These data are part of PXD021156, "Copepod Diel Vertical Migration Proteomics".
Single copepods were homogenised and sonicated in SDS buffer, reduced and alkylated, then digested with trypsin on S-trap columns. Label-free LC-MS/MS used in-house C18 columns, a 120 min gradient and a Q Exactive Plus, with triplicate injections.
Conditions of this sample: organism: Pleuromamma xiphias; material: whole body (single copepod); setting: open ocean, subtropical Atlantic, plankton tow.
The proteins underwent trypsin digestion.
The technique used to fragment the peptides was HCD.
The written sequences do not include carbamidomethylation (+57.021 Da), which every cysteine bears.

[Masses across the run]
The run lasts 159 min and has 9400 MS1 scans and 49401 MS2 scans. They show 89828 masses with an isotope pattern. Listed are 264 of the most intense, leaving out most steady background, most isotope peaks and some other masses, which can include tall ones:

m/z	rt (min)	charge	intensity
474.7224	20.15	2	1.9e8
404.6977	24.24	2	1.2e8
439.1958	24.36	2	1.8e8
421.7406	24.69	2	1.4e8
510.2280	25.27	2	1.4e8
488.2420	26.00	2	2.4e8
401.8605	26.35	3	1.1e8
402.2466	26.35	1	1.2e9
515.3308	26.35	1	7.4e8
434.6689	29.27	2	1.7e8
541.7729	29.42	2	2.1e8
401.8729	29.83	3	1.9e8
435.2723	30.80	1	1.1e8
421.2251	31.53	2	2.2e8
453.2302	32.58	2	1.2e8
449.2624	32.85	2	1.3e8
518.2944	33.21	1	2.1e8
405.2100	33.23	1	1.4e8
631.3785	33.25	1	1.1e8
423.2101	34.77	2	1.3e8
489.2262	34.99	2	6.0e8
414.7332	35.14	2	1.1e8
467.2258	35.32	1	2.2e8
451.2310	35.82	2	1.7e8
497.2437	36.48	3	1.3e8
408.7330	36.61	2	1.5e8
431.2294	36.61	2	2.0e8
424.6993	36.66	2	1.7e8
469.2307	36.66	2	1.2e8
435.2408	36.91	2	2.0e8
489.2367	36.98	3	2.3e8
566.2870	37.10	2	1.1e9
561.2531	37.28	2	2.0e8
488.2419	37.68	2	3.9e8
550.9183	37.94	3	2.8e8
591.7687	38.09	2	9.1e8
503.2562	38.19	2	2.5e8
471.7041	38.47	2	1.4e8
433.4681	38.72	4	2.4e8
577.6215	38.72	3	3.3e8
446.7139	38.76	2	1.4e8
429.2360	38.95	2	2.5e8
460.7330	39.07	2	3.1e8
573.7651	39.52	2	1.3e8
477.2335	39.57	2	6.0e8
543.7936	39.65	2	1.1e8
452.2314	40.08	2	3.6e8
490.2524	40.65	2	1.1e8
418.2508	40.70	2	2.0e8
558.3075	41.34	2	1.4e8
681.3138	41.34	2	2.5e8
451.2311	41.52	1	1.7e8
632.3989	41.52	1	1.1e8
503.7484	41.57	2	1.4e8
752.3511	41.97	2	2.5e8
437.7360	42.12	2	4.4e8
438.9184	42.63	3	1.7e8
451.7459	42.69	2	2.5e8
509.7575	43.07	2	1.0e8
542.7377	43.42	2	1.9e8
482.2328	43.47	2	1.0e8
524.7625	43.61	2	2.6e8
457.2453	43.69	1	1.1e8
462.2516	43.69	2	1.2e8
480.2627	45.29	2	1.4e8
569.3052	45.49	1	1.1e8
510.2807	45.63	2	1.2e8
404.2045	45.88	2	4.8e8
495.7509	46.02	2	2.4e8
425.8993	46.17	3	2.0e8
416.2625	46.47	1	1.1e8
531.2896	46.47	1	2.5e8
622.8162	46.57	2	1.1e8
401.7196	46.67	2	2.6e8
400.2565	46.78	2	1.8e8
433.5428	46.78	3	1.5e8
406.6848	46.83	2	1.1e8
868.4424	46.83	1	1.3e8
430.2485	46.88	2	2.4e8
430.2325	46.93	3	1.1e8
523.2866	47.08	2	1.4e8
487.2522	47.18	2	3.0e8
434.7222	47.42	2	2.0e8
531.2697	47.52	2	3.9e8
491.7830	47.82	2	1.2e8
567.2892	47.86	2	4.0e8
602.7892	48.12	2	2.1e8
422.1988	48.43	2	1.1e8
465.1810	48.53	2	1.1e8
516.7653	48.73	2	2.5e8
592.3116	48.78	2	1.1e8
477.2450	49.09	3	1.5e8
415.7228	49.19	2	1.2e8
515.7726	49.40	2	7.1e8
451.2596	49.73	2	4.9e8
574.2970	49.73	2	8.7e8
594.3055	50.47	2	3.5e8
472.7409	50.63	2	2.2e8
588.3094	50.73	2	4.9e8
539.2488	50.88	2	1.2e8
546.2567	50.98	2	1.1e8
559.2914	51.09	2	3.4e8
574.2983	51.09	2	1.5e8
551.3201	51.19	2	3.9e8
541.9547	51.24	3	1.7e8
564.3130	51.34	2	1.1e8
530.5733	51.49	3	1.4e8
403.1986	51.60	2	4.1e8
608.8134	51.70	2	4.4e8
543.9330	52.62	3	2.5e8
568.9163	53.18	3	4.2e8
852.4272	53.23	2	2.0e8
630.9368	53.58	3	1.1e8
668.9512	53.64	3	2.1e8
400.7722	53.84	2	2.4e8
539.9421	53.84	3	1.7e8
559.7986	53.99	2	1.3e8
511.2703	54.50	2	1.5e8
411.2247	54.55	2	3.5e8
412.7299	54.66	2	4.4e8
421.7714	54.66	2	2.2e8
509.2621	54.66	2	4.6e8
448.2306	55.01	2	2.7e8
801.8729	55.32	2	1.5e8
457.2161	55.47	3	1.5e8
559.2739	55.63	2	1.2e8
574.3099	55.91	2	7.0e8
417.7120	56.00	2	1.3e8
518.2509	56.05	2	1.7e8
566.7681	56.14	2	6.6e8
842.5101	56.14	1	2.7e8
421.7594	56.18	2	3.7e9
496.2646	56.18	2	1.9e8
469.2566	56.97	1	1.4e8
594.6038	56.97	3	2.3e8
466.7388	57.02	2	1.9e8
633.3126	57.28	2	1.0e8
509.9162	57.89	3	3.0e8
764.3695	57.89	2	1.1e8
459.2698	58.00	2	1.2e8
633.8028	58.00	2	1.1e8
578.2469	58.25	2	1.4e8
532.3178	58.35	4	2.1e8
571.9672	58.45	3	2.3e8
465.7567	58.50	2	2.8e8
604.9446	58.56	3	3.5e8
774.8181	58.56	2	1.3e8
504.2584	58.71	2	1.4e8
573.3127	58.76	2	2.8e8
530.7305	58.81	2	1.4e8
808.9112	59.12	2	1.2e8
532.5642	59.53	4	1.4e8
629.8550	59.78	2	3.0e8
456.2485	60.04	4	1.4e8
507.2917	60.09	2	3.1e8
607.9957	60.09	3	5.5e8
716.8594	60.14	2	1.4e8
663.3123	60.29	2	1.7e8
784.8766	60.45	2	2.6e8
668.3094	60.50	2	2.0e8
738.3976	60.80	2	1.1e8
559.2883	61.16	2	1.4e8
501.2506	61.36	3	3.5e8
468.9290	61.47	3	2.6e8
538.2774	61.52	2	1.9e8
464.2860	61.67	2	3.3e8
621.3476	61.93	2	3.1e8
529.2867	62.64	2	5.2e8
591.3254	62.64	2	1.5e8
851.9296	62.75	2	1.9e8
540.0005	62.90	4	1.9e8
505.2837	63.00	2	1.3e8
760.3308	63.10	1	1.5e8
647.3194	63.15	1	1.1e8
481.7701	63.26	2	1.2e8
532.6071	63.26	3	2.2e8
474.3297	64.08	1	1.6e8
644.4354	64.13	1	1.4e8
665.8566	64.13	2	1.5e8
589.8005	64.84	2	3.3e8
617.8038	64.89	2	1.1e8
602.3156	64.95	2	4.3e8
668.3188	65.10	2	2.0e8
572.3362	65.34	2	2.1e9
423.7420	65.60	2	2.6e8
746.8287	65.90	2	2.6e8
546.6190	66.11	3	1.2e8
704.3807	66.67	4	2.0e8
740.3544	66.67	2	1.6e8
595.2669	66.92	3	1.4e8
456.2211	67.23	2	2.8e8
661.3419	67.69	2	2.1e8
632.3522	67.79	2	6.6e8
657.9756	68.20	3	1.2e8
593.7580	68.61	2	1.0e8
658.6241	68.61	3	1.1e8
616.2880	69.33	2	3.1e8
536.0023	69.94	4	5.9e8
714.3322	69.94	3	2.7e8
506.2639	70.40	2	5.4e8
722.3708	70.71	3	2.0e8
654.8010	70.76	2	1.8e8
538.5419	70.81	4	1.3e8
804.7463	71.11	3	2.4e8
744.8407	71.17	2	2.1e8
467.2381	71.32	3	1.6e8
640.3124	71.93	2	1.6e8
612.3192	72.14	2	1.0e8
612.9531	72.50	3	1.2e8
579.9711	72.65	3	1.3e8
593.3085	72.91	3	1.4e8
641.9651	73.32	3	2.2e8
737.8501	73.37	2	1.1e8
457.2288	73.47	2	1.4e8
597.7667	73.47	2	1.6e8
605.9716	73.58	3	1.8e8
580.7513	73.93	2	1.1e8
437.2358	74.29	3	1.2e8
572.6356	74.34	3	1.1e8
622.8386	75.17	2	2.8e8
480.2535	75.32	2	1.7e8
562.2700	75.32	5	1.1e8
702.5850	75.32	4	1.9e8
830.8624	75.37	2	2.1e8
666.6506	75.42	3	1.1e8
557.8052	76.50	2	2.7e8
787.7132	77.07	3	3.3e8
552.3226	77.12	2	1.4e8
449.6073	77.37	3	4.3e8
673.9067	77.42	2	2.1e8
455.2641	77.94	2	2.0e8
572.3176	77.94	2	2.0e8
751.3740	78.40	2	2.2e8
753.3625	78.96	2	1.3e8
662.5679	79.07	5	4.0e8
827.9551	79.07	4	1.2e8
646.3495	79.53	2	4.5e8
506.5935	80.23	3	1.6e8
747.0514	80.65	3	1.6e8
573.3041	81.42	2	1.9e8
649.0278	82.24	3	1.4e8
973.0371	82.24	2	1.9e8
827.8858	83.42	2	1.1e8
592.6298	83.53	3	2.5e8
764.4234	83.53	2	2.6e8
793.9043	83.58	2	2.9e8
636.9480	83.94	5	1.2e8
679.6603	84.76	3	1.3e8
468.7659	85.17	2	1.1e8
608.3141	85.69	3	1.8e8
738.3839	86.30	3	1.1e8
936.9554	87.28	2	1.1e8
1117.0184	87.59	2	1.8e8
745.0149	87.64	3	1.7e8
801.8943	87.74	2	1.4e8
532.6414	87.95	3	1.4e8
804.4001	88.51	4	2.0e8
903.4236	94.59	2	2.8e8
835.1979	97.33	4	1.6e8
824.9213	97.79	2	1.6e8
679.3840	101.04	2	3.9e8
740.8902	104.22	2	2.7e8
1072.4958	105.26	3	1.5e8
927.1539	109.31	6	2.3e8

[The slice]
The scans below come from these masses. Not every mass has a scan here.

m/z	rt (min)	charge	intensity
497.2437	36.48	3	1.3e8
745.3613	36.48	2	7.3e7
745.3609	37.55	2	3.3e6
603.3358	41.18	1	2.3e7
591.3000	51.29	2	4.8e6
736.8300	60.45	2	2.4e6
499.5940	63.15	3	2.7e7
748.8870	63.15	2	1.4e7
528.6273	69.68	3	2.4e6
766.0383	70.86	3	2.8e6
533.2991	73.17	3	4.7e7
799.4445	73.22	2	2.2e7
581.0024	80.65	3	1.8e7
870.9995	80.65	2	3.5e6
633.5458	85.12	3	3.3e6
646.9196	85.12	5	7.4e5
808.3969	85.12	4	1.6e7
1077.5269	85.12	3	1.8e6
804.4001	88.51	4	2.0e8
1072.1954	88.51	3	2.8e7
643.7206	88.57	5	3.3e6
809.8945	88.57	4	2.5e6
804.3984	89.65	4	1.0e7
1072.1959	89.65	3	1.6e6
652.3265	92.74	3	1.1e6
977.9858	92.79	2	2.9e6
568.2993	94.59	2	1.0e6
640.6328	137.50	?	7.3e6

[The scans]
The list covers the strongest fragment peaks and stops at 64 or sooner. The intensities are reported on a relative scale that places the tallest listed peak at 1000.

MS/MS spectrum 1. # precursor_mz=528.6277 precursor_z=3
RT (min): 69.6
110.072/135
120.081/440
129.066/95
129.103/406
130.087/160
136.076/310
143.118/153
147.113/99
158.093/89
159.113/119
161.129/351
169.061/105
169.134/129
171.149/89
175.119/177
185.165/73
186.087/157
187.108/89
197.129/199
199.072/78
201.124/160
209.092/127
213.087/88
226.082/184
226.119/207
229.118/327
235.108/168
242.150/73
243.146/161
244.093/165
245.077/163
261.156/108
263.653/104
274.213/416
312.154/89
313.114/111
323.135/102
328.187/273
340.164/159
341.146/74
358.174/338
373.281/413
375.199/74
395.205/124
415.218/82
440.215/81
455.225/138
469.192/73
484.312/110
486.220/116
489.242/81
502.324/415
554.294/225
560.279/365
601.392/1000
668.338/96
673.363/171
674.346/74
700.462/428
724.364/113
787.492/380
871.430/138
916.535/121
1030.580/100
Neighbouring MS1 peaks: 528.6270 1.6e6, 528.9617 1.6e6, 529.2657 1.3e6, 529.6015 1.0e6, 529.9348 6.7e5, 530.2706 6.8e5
Fragment assignments: none
Peptide candidates: none found

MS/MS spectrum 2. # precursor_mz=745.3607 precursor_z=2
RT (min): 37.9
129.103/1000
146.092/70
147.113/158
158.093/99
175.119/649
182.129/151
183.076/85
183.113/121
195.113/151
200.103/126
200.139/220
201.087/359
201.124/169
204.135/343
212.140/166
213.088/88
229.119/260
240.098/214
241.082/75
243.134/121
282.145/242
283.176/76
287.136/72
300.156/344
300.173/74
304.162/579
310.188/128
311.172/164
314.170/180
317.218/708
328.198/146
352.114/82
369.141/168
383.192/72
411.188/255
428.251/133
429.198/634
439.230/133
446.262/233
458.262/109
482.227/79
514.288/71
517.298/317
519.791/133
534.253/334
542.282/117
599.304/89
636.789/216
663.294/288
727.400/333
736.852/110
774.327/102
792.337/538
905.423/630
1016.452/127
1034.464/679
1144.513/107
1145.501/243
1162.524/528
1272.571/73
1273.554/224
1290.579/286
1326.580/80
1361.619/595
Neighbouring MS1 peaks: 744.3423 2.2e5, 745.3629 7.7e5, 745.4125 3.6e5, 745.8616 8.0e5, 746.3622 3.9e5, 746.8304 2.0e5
Fragment assignments: 175.119 y(1) | 304.162 y(2) | 534.253 y(4) | 663.294 y(5) | 792.337 y(6) | 905.423 y(7) | 1034.464 y(8) | 1162.524 y(9) | 1290.579 y(10) | 1361.619 y(11) | 200.139 b(2) | 328.198 b(3) | 158.093 y(1)-NH3 | 287.136 y(2)-NH3 | 774.327 y(6)-H2O | 1016.452 y(8)-H2O | 1144.513 y(9)-H2O | 1145.501 y(9)-NH3 | 1272.571 y(10)-H2O | 1273.554 y(10)-NH3 | 636.789 y(10)-H2O^2+ | 182.129 b(2)-H2O | 183.113 b(2)-NH3 | 310.188 b(3)-H2O | 311.172 b(3)-NH3 | 439.230 b(4)-NH3 | 736.852 precursor-NH3^2+ | 200.103 int. AQ | 243.134 int. EL
Peptide candidates:
  KAQQELEETEER [secure, 99%]

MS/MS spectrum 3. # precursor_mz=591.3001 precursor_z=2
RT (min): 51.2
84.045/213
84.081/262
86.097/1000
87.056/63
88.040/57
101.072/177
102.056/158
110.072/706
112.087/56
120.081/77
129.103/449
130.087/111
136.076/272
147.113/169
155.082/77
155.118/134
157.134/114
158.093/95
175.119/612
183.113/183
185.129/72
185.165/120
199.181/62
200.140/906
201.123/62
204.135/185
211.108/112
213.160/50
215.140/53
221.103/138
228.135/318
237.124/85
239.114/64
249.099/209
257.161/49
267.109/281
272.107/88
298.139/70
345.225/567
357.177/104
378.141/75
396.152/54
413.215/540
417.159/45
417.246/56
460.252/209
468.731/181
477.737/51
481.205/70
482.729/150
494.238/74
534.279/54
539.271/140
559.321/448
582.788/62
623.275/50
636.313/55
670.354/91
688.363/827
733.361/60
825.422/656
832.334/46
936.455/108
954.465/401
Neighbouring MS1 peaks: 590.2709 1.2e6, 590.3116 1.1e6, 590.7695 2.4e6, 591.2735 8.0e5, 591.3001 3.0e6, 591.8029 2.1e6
Fragment assignments: 175.119 y(1) | 345.225 y(3) | 460.252 y(4) | 559.321 y(5) | 688.363 y(6) | 825.422 y(7) | 413.215 y(7)^2+ | 954.465 y(8) | 477.737 y(8)^2+ | 534.279 y(9)^2+ | 228.135 b(2) | 357.177 b(3) | 494.238 b(4) | 623.275 b(5) | 158.093 y(1)-NH3 | 670.354 y(6)-H2O | 936.455 y(8)-H2O | 468.731 y(8)-H2O^2+ | 211.108 b(2)-NH3 | 87.056 a(1) | 200.140 a(2) | 582.788 precursor-NH3^2+ | 239.114 int. EH-CO | 249.099 int. EH-H2O | 267.109 int. EH | 378.141 int. EHE-H2O | 396.152 int. EHE | 481.205 int. HEVD | 84.045 E-H2O immonium | 86.097 L/I immonium | 88.040 D immonium | 102.056 E immonium | 110.072 H immonium | 112.087 R-NH3 immonium
Peptide candidates:
  NLEHEVDGLR [secure, 99%]

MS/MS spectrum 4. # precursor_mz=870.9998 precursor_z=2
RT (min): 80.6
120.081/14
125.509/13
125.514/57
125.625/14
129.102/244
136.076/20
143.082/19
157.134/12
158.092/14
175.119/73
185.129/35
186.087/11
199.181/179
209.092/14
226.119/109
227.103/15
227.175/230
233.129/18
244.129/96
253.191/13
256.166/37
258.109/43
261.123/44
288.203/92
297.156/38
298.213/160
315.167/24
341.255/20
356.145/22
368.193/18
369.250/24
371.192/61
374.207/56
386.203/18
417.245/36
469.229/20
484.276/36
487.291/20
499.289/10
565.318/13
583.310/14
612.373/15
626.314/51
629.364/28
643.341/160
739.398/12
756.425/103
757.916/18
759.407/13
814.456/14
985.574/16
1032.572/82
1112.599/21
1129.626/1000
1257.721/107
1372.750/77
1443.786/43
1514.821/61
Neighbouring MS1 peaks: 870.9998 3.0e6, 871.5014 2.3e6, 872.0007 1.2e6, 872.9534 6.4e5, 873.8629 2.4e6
Fragment assignments: none
Peptide candidates: no peptide assigned

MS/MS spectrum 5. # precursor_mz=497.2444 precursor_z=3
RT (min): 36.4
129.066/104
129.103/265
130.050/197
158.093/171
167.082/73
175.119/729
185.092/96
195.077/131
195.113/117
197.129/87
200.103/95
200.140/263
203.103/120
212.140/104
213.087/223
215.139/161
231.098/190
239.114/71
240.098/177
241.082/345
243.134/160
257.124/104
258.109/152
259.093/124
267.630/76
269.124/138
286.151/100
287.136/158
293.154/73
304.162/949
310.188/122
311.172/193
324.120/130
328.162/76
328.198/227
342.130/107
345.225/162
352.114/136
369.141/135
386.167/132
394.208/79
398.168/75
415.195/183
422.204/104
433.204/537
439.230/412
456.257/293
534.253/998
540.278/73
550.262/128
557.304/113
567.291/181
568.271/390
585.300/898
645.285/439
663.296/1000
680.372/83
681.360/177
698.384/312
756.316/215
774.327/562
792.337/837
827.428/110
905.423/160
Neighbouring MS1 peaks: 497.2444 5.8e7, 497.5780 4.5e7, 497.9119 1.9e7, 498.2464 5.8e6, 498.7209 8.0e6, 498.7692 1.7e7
The same neutral mass as scan 2, in a different charge state, but 2 min earlier. Recurring here: that scan's b(2), b(3), y(1), y(2), y(4), y(5), y(6) and y(7).
Fragment assignments: 175.119 y(1) | 304.162 y(2) | 433.204 y(3) | 534.253 y(4) | 267.630 y(4)^2+ | 663.296 y(5) | 792.337 y(6) | 905.423 y(7) | 200.140 b(2) | 328.198 b(3) | 456.257 b(4) | 585.300 b(5) | 293.154 b(5)^2+ | 698.384 b(6) | 827.428 b(7) | 158.093 y(1)-NH3 | 286.151 y(2)-H2O | 287.136 y(2)-NH3 | 415.195 y(3)-H2O | 645.285 y(5)-H2O | 774.327 y(6)-H2O | 310.188 b(3)-H2O | 311.172 b(3)-NH3 | 439.230 b(4)-NH3 | 567.291 b(5)-H2O | 568.271 b(5)-NH3 | 680.372 b(6)-H2O | 681.360 b(6)-NH3 | 557.304 a(5) | 200.103 int. AQ | 203.103 int. ET-CO | 213.087 int. ET-H2O | 215.139 int. EL-CO | 231.098 int. ET | 240.098 int. QE-H2O | 241.082 int. EE-H2O | 243.134 int. EL | 257.124 int. QQ | 258.109 int. QE | 259.093 int. EE | 328.162 int. AQQ | 386.167 int. QQE
Peptide candidates:
  KAQQELEETEER [secure, 99%]

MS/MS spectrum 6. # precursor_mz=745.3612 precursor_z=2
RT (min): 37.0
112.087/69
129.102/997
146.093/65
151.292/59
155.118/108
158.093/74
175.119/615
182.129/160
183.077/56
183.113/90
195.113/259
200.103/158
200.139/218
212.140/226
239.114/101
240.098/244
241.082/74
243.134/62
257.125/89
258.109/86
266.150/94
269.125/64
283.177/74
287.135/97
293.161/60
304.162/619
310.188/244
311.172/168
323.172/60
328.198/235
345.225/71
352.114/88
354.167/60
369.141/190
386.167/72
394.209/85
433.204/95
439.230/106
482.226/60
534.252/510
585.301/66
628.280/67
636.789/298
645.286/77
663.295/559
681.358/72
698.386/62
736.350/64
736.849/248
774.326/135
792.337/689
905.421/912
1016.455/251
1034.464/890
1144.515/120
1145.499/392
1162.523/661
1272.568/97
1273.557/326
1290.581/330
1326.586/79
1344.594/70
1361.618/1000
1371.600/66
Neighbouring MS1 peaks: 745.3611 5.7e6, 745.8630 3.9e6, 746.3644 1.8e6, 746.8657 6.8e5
The same precursor as scan 2. Recurring here: scan 2's y(4), y(5), y(6), y(7), y(8), y(9), y(10) and y(11).
Fragment assignments: 175.119 y(1) | 304.162 y(2) | 433.204 y(3) | 534.252 y(4) | 663.295 y(5) | 792.337 y(6) | 905.421 y(7) | 1034.464 y(8) | 1162.523 y(9) | 1290.581 y(10) | 1361.618 y(11) | 200.139 b(2) | 328.198 b(3) | 585.301 b(5) | 698.386 b(6) | 158.093 y(1)-NH3 | 287.135 y(2)-NH3 | 645.286 y(5)-H2O | 774.326 y(6)-H2O | 1016.455 y(8)-H2O | 1144.515 y(9)-H2O | 1145.499 y(9)-NH3 | 1272.568 y(10)-H2O | 1273.557 y(10)-NH3 | 636.789 y(10)-H2O^2+ | 1344.594 y(11)-NH3 | 182.129 b(2)-H2O | 183.113 b(2)-NH3 | 310.188 b(3)-H2O | 311.172 b(3)-NH3 | 439.230 b(4)-NH3 | 681.358 b(6)-NH3 | 736.350 precursor-H2O^2+ | 736.849 precursor-NH3^2+ | 200.103 int. AQ | 240.098 int. QE-H2O | 243.134 int. EL | 257.125 int. QQ | 258.109 int. QE | 386.167 int. QQE | 112.087 R-NH3 immonium
Peptide candidates:
  KAQQELEETEER [secure, 99%]

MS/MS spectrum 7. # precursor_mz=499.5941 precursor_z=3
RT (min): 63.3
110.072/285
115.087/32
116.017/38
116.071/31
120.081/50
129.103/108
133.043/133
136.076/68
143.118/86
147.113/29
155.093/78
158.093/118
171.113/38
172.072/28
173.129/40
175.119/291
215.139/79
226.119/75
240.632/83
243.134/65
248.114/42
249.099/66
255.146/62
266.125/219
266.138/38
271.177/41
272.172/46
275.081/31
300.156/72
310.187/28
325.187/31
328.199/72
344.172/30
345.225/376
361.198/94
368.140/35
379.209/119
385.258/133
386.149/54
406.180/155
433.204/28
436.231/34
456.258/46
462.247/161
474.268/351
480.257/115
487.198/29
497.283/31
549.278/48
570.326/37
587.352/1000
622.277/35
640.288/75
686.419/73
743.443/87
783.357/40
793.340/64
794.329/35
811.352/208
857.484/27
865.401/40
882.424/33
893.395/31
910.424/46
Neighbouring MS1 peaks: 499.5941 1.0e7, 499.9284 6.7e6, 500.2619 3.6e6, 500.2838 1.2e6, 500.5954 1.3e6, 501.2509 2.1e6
Fragment assignments: 175.119 y(1) | 345.225 y(3) | 474.268 y(4) | 587.352 y(5) | 686.419 y(6) | 743.443 y(7) | 857.484 y(8) | 266.125 b(2) | 379.209 b(3) | 480.257 b(4) | 240.632 b(4)^2+ | 640.288 b(5) | 811.352 b(7) | 406.180 b(7)^2+ | 910.424 b(8) | 158.093 y(1)-NH3 | 271.177 y(2)-NH3 | 328.199 y(3)-NH3 | 456.258 y(4)-H2O | 570.326 y(5)-NH3 | 248.114 b(2)-H2O | 249.099 b(2)-NH3 | 361.198 b(3)-H2O | 462.247 b(4)-H2O | 622.277 b(5)-H2O | 793.340 b(7)-H2O | 794.329 b(7)-NH3 | 893.395 b(8)-NH3 | 783.357 a(7) | 882.424 a(8) | 143.118 int. GI-CO | 171.113 int. GI | 172.072 int. NG | 215.139 int. LT | 243.134 int. LE | 275.081 int. CN | 300.156 int. LEG | 110.072 H immonium | 133.043 C(cam) immonium
Peptide candidates:
  HQLTCNGVLEGIR [secure, 99%]

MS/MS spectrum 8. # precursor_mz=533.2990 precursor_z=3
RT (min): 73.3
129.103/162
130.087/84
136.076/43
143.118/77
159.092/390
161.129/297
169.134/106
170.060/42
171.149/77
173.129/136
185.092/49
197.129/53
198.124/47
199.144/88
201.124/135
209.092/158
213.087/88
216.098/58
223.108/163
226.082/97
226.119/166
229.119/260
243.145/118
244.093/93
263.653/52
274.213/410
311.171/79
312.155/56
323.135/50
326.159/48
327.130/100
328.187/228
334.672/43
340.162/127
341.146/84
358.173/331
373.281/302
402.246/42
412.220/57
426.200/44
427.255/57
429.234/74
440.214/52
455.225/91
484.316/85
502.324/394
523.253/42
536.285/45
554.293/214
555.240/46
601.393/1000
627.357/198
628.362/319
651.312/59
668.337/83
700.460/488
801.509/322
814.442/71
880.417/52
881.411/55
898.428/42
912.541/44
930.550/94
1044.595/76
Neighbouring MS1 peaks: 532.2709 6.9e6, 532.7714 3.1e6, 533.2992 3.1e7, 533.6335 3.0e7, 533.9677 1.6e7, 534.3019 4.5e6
Fragment assignments: none
Peptide candidates: no confident match

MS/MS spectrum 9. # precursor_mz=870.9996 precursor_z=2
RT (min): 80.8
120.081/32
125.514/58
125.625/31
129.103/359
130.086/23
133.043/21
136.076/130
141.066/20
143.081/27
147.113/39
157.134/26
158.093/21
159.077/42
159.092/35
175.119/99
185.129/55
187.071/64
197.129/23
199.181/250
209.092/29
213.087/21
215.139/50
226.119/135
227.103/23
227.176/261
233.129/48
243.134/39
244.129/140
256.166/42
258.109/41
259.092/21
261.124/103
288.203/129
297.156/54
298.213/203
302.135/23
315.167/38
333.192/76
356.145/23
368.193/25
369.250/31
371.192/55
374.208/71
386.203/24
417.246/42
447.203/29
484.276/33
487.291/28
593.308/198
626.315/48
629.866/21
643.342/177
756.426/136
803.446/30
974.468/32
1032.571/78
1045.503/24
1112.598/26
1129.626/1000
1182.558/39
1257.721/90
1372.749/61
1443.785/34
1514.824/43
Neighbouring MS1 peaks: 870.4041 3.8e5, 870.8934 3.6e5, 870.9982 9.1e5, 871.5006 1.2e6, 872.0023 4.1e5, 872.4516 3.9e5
Fragment assignments: none
Peptide candidates: unknown

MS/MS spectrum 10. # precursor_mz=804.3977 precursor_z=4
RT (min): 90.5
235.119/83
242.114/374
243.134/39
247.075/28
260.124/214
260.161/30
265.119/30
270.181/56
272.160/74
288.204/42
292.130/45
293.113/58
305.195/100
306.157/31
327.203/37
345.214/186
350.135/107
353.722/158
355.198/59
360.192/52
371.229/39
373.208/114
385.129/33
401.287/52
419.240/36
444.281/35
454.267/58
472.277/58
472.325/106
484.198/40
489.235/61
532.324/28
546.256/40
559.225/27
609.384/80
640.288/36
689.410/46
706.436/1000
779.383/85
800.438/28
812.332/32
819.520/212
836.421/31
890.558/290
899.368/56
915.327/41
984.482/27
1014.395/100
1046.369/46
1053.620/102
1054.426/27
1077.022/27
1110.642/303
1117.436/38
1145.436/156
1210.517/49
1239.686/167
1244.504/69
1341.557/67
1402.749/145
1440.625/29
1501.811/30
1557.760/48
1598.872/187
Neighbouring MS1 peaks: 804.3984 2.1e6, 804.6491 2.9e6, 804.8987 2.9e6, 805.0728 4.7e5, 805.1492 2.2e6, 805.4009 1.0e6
Fragment assignments: 288.204 y(2) | 401.287 y(3) | 472.325 y(4) | 609.384 y(5) | 305.195 y(5)^2+ | 706.436 y(6) | 353.722 y(6)^2+ | 819.520 y(7) | 890.558 y(8) | 1053.620 y(9) | 1110.642 y(10) | 1239.686 y(11) | 1402.749 y(12) | 1501.811 y(13) | 1598.872 y(14) | 260.124 b(3) | 373.208 b(4) | 472.277 b(5) | 689.410 y(6)-NH3 | 242.114 b(3)-H2O | 355.198 b(4)-H2O | 454.267 b(5)-H2O | 345.214 a(4) | 444.281 a(5) | 235.119 int. PH | 265.119 int. YE-CO | 270.181 int. GLV | 272.160 int. TGL | 292.130 int. GYA | 293.113 int. YE | 306.157 int. PHA | 350.135 int. YEG | 360.192 int. PVY | 371.229 int. TGLV | 419.240 int. ALPH | 489.235 int. PVYE | 532.324 int. PHAIL | 546.256 int. PVYEG
Peptide candidates:
  TTGLVCDSGDGVSHMVPVYEGYALPHAILR [secure, 99%]

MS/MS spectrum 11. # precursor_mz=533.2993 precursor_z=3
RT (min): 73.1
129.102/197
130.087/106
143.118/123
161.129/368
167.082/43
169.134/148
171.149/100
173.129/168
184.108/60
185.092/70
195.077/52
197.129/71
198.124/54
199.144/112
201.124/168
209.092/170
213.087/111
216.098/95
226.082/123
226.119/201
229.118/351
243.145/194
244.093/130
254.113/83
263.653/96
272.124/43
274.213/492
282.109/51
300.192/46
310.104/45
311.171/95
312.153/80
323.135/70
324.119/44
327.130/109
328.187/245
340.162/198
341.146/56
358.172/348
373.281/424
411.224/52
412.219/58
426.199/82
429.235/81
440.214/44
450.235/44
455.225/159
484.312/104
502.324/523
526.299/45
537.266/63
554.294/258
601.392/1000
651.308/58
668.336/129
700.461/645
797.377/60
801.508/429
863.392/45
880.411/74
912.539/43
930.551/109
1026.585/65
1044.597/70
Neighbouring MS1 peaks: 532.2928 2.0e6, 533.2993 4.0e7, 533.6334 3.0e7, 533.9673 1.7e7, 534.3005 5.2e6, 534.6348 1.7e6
Fragment assignments: none
Peptide candidates: no peptide assigned

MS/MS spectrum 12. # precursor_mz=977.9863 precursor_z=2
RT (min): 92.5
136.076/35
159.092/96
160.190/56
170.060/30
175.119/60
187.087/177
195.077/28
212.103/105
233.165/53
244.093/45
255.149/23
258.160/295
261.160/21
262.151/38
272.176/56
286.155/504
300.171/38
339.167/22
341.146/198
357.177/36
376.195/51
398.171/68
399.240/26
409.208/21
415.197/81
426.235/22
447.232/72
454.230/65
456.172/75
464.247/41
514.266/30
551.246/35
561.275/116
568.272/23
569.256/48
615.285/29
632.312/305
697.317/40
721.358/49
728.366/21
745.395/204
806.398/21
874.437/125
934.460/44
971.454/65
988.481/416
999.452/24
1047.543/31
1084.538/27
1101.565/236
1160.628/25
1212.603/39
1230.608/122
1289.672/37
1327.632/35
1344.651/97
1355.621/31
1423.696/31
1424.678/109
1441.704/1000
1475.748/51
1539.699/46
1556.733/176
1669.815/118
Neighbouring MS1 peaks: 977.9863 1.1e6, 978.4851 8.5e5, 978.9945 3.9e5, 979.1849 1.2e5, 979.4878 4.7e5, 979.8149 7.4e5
Fragment assignments: 175.119 y(1) | 262.151 y(2) | 376.195 y(3) | 447.232 y(4) | 561.275 y(5) | 632.312 y(6) | 745.395 y(7) | 874.437 y(8) | 988.481 y(9) | 1101.565 y(10) | 1230.608 y(11) | 1344.651 y(12) | 1441.704 y(13) | 721.358 y(13)^2+ | 1556.733 y(14) | 1669.815 y(15) | 286.155 b(2) | 399.240 b(3) | 514.266 b(4) | 615.285 y(6)-NH3 | 728.366 y(7)-NH3 | 971.454 y(9)-NH3 | 1084.538 y(10)-NH3 | 1212.603 y(11)-H2O | 1327.632 y(12)-NH3 | 1423.696 y(13)-H2O | 1424.678 y(13)-NH3 | 1539.699 y(14)-NH3 | 258.160 a(2) | 212.103 int. PN | 244.093 int. NE | 272.176 int. WL-CO | 300.171 int. WL | 339.167 int. NEI-H2O | 341.146 int. PNE | 357.177 int. NEI | 415.197 int. WLD | 454.230 int. PNEI | 456.172 int. DPNE | 568.272 int. PNEIN | 697.317 int. PNEINE | 159.092 W immonium
Peptide candidates:
  VWLDPNEINEIANANSR [secure, 99%]

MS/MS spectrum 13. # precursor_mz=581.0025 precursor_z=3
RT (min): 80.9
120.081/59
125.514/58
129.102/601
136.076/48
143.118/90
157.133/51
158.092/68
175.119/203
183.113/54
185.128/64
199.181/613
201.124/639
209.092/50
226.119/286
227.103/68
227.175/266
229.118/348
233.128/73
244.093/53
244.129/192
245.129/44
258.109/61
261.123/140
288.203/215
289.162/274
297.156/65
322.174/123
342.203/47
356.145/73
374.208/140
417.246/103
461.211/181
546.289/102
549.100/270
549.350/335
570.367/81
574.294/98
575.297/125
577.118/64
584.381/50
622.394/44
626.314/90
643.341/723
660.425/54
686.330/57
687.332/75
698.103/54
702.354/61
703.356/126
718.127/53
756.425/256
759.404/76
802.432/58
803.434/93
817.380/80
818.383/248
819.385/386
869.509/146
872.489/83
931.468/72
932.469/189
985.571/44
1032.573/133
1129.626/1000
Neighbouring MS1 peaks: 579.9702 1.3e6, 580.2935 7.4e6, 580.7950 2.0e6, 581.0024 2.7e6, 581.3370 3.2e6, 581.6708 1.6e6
Fragment assignments: none
Peptide candidates: not identified

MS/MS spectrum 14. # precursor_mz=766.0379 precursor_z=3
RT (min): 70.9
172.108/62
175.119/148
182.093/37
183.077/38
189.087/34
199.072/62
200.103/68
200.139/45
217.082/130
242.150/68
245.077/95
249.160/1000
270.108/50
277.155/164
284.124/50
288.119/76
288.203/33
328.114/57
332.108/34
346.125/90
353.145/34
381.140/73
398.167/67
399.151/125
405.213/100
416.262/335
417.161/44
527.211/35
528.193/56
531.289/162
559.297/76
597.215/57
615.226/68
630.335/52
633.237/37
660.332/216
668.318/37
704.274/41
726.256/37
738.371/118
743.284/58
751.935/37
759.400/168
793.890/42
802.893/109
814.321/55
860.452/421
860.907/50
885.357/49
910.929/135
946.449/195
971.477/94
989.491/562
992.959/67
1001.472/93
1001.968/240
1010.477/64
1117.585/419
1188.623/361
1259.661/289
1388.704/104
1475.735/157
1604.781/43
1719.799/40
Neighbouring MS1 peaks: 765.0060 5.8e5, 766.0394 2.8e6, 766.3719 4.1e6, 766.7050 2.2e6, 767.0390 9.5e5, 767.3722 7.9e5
Fragment assignments: 175.119 y(1) | 288.203 y(2) | 1188.623 y(10) | 1259.661 y(11) | 630.335 y(11)^2+ | 1388.704 y(12) | 1475.735 y(13) | 738.371 y(13)^2+ | 1604.781 y(14) | 802.893 y(14)^2+ | 1719.799 y(15) | 910.929 y(16)^2+ | 946.449 y(17)^2+ | 1010.477 y(18)^2+ | 277.155 b(2) | 405.213 b(3) | 200.139 y(3)-NH3^2+ | 793.890 y(14)-H2O^2+ | 1001.472 y(18)-H2O^2+ | 1001.968 y(18)-NH3^2+ | 249.160 a(2) | 172.108 int. QA-CO | 189.087 int. TD-CO | 199.072 int. TD-H2O | 200.103 int. QA | 217.082 int. TD | 242.150 int. IQ | 245.077 int. DE | 270.108 int. ATD-H2O | 288.119 int. ATD | 328.114 int. TDE-H2O | 332.108 int. DES | 346.125 int. TDE | 417.161 int. ATDE
Peptide candidates:
  YIQATDESEASAEQVEEKLR [probable, 85%]
  YIQATDESEAASEQVEEKLR [outside chance, 10%]

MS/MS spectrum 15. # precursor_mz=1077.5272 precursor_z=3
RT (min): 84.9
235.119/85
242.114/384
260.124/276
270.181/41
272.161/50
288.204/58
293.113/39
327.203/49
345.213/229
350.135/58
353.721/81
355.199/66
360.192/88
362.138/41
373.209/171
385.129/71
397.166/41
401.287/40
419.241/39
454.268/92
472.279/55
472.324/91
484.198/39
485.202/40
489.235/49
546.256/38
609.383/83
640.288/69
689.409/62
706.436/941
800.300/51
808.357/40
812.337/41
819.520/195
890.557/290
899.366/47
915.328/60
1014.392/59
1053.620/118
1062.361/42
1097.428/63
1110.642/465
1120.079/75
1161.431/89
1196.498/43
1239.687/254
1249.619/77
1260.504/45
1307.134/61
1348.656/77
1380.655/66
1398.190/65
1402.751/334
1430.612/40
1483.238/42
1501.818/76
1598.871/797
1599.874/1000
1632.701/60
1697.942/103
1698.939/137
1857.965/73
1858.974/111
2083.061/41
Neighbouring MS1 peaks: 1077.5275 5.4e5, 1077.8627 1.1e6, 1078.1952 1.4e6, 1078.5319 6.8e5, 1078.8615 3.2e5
Against scan 10, the neutral mass is about 16.00 Da heavier. Shared peaks include that scan's y(7), y(8), y(9), y(10), y(11), y(12), y(13) and y(14).
Fragment assignments: 288.204 y(2) | 401.287 y(3) | 472.324 y(4) | 609.383 y(5) | 706.436 y(6) | 353.721 y(6)^2+ | 819.520 y(7) | 890.557 y(8) | 1053.620 y(9) | 1110.642 y(10) | 1239.687 y(11) | 1402.751 y(12) | 1501.818 y(13) | 1598.871 y(14) | 1697.942 y(15) | 260.124 b(3) | 373.209 b(4) | 472.279 b(5) | 1632.701 b(16) | 689.409 y(6)-NH3 | 242.114 b(3)-H2O | 355.199 b(4)-H2O | 454.268 b(5)-H2O | 345.213 a(4) | 235.119 int. PH | 270.181 int. GLV | 272.161 int. TGL | 293.113 int. YE | 350.135 int. YEG | 360.192 int. PVY | 419.241 int. ALPH | 489.235 int. PVYE | 546.256 int. PVYEG | 1599.874 y(14) 13C | 1698.939 y(15) 13C
Peptide candidates:
  TTGLVCDSGDGVSHM(+15.99)VPVYEGYALPHAILR [probable, 95%]

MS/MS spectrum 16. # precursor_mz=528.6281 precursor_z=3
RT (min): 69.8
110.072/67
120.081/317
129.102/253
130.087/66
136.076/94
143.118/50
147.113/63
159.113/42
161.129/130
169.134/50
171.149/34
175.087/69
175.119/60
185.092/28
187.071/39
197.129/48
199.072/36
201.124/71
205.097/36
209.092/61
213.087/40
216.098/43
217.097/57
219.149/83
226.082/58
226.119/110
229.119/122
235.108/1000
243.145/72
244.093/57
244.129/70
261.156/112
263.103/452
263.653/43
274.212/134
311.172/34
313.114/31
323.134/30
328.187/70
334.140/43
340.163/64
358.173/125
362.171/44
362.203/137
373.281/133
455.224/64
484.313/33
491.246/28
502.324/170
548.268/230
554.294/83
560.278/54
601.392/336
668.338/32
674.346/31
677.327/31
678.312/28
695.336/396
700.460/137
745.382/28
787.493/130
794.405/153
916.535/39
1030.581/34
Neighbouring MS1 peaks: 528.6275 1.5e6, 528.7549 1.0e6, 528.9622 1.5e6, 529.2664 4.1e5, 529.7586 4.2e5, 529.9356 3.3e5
Fragment assignments: none
Peptide candidates: none found

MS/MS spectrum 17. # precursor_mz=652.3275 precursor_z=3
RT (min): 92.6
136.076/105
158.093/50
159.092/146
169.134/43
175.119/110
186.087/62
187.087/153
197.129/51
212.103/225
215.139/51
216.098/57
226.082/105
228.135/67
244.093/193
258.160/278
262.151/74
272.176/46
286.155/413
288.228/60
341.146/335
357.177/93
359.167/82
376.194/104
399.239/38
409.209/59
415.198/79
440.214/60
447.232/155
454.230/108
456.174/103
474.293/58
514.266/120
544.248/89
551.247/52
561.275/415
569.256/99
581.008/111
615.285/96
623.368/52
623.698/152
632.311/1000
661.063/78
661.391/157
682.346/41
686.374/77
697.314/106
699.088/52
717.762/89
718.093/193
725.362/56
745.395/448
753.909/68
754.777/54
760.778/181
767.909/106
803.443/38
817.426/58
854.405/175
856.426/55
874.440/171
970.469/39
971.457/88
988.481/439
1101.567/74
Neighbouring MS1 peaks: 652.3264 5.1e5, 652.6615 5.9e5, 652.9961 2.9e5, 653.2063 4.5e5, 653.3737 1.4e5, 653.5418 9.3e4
Same neutral mass as scan 12, at another charge and at about the same time. Shared peaks include that scan's y(3), y(4), y(5), y(6), y(7), y(8), y(9) and y(10).
Fragment assignments: 175.119 y(1) | 262.151 y(2) | 376.194 y(3) | 447.232 y(4) | 561.275 y(5) | 632.311 y(6) | 745.395 y(7) | 874.440 y(8) | 988.481 y(9) | 1101.567 y(10) | 286.155 b(2) | 399.239 b(3) | 514.266 b(4) | 725.362 b(6) | 854.405 b(7) | 158.093 y(1)-NH3 | 359.167 y(3)-NH3 | 544.248 y(5)-NH3 | 615.285 y(6)-NH3 | 856.426 y(8)-H2O | 970.469 y(9)-H2O | 971.457 y(9)-NH3 | 258.160 a(2) | 186.087 int. AN | 212.103 int. PN | 216.098 int. NE-CO | 226.082 int. NE-H2O | 228.135 int. IN | 244.093 int. NE | 341.146 int. PNE | 357.177 int. NEI | 415.198 int. WLD | 440.214 int. LDPN | 454.230 int. PNEI | 456.174 int. DPNE | 697.314 int. PNEINE | 159.092 W immonium
Peptide candidates:
  VWLDPNEINEIANANSR [secure, 99%]

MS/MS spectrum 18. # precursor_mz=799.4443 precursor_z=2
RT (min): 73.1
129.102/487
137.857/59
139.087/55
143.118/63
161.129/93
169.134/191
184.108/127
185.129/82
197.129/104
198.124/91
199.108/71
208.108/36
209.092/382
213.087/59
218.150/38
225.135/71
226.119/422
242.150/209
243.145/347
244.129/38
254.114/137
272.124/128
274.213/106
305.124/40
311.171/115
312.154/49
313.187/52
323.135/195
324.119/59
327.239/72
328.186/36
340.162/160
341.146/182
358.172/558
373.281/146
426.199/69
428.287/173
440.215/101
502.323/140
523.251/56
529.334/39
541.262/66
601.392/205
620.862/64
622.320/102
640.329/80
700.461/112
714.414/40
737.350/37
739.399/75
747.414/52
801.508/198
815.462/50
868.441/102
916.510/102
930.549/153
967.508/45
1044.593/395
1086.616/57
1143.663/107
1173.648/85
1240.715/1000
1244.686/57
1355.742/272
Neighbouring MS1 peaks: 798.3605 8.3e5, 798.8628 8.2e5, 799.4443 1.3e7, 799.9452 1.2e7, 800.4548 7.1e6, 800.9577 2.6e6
Fragment assignments: none
Peptide candidates: unknown

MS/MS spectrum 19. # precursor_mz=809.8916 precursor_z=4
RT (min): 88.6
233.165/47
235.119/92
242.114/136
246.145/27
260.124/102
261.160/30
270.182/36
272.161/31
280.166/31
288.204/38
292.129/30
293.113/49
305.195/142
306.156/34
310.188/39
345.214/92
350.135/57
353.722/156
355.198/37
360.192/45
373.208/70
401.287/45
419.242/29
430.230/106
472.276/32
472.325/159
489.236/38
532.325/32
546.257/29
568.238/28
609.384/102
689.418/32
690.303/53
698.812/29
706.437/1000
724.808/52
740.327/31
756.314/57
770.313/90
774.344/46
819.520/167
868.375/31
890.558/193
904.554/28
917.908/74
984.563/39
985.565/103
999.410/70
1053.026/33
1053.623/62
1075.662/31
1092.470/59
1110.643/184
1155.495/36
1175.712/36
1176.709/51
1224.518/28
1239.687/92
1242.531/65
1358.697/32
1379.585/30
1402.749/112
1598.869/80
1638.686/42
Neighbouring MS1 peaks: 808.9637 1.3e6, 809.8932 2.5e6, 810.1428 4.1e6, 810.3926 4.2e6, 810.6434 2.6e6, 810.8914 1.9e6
Compared with scan 10, the neutral mass is about 21.98 Da heavier. Recurring here: that scan's y(6)^2+, y(7), y(8), y(9), y(10), y(11), y(12) and y(14).
Fragment assignments: 288.204 y(2) | 401.287 y(3) | 472.325 y(4) | 609.384 y(5) | 305.195 y(5)^2+ | 706.437 y(6) | 353.722 y(6)^2+ | 819.520 y(7) | 890.558 y(8) | 1053.623 y(9) | 1110.643 y(10) | 1239.687 y(11) | 1402.749 y(12) | 1598.869 y(14) | 260.124 b(3) | 373.208 b(4) | 472.276 b(5) | 770.313 b(15)^2+ | 1638.686 b(16) | 868.375 b(17)^2+ | 917.908 b(18)^2+ | 1092.470 b(21)^2+ | 242.114 b(3)-H2O | 355.198 b(4)-H2O | 345.214 a(4) | 235.119 int. PH | 270.182 int. GLV | 272.161 int. TGL | 292.129 int. GYA | 293.113 int. YE | 306.156 int. PHA | 350.135 int. YEG | 360.192 int. PVY | 419.242 int. ALPH | 489.236 int. PVYE | 532.325 int. PHAIL | 546.257 int. PVYEG
Peptide candidates:
  TTGLVCDSGDGVSHMVPVYEGYALPHAILR, carrying a sodium ion in place of a proton (+21.982 Da) at an undetermined site [probable, 90%]

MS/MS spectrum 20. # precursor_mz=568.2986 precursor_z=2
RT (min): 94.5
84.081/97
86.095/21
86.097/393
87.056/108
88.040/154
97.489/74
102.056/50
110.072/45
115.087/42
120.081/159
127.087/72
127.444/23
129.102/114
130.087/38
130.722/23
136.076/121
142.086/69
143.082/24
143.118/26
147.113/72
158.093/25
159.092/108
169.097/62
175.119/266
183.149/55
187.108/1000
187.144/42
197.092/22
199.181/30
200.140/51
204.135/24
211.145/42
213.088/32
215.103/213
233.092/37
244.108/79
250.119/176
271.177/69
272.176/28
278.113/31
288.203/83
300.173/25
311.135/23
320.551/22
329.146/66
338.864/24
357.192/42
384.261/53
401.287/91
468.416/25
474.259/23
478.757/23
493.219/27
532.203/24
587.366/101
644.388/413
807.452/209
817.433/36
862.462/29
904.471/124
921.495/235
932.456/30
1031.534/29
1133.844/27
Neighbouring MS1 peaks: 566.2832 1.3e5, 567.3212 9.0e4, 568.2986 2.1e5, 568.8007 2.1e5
Fragment assignments: 175.119 y(1) | 288.203 y(2) | 401.287 y(3) | 587.366 y(4) | 644.388 y(5) | 807.452 y(6) | 921.495 y(7) | 215.103 b(2) | 329.146 b(3) | 158.093 y(1)-NH3 | 271.177 y(2)-NH3 | 384.261 y(3)-NH3 | 904.471 y(7)-NH3 | 197.092 b(2)-H2O | 311.135 b(3)-H2O | 532.203 b(5)-NH3 | 88.040 a(1) | 187.108 a(2) | 244.108 int. GW | 250.119 int. NY-CO | 272.176 int. WL-CO | 278.113 int. NY | 300.173 int. WL | 357.192 int. GWL | 86.097 L/I immonium | 87.056 N immonium | 136.076 Y immonium | 159.092 W immonium
Peptide candidates:
  DVNYGWLLR [uncertain, 50%]
  DVNYGWIIR [uncertain, 50%]

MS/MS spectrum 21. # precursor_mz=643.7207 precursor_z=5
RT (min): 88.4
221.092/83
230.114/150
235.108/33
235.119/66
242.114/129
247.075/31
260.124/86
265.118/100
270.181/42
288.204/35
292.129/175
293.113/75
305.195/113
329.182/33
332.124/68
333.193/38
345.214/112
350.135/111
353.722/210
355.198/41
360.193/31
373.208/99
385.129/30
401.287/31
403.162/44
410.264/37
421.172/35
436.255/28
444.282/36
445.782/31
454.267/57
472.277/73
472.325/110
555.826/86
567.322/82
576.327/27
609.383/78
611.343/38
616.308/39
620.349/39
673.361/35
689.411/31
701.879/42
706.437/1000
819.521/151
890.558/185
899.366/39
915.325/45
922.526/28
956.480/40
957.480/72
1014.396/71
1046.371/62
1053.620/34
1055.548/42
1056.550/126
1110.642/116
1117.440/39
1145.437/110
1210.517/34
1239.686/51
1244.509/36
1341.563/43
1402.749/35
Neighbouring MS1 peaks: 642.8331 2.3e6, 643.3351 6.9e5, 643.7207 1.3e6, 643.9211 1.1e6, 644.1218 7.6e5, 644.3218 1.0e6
The same neutral mass as scan 10, in a different charge state, but 2 min earlier. The peaks in common include that scan's y(6), y(6)^2+, y(7), y(8), y(9), y(10), y(11) and y(12).
Fragment assignments: 288.204 y(2) | 401.287 y(3) | 472.325 y(4) | 609.383 y(5) | 305.195 y(5)^2+ | 706.437 y(6) | 353.722 y(6)^2+ | 819.521 y(7) | 410.264 y(7)^2+ | 890.558 y(8) | 445.782 y(8)^2+ | 1053.620 y(9) | 1110.642 y(10) | 555.826 y(10)^2+ | 1239.686 y(11) | 620.349 y(11)^2+ | 1402.749 y(12) | 701.879 y(12)^2+ | 260.124 b(3) | 373.208 b(4) | 472.277 b(5) | 689.411 y(6)-NH3 | 611.343 y(11)-H2O^2+ | 242.114 b(3)-H2O | 355.198 b(4)-H2O | 454.267 b(5)-H2O | 345.214 a(4) | 444.282 a(5) | 221.092 int. GY | 235.108 int. YA | 235.119 int. PH | 265.118 int. YE-CO | 270.181 int. GLV | 292.129 int. GYA | 293.113 int. YE | 332.124 int. YEG-H2O | 350.135 int. YEG | 360.193 int. PVY | 421.172 int. EGYA
Peptide candidates:
  TTGLVCDSGDGVSHMVPVYEGYALPHAILR [probable, 90%]

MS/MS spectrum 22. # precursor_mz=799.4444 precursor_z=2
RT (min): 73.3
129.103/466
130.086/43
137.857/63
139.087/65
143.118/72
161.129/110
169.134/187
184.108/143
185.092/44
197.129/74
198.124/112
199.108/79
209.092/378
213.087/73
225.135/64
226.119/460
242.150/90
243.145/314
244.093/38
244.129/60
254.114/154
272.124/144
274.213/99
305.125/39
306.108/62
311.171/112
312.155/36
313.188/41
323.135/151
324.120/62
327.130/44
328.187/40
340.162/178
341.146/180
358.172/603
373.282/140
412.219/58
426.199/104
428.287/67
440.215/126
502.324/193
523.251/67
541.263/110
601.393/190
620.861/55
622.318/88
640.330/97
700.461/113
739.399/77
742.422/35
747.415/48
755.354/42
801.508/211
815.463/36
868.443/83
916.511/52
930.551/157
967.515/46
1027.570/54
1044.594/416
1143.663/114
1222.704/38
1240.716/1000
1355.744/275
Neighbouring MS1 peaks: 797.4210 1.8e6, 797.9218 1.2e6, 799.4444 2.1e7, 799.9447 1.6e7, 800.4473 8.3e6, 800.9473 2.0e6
Fragment assignments: none
Peptide candidates: unknown

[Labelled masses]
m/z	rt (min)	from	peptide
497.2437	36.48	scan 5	KAQQELEETEER
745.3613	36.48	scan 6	KAQQELEETEER
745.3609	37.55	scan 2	KAQQELEETEER
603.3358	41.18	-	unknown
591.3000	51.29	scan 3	NLEHEVDGLR
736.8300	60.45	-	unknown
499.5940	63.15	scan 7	HQLTCNGVLEGIR
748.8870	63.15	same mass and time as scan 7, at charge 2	HQLTCNGVLEGIR
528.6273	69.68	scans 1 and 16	unknown
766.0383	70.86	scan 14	YIQATDESEASAEQVEEKLR
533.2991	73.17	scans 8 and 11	unknown
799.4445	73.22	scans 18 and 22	unknown
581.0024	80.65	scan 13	unknown
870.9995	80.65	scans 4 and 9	unknown
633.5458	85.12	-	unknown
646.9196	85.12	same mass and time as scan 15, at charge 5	TTGLVCDSGDGVSHM(+15.99)VPVYEGYALPHAILR
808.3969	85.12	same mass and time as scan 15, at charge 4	TTGLVCDSGDGVSHM(+15.99)VPVYEGYALPHAILR
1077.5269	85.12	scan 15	TTGLVCDSGDGVSHM(+15.99)VPVYEGYALPHAILR
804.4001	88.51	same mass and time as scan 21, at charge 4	TTGLVCDSGDGVSHMVPVYEGYALPHAILR
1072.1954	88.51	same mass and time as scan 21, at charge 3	TTGLVCDSGDGVSHMVPVYEGYALPHAILR
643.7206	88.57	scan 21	TTGLVCDSGDGVSHMVPVYEGYALPHAILR
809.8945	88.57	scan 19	TTGLVCDSGDGVSHMVPVYEGYALPHAILR with a sodium ion in place of a proton (+21.982 Da); the site is not settled
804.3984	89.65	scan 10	TTGLVCDSGDGVSHMVPVYEGYALPHAILR
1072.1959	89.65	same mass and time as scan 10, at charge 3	TTGLVCDSGDGVSHMVPVYEGYALPHAILR
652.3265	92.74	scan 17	VWLDPNEINEIANANSR
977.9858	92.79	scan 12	VWLDPNEINEIANANSR
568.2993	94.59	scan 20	DVNYGWLLR (I or L uncertain)
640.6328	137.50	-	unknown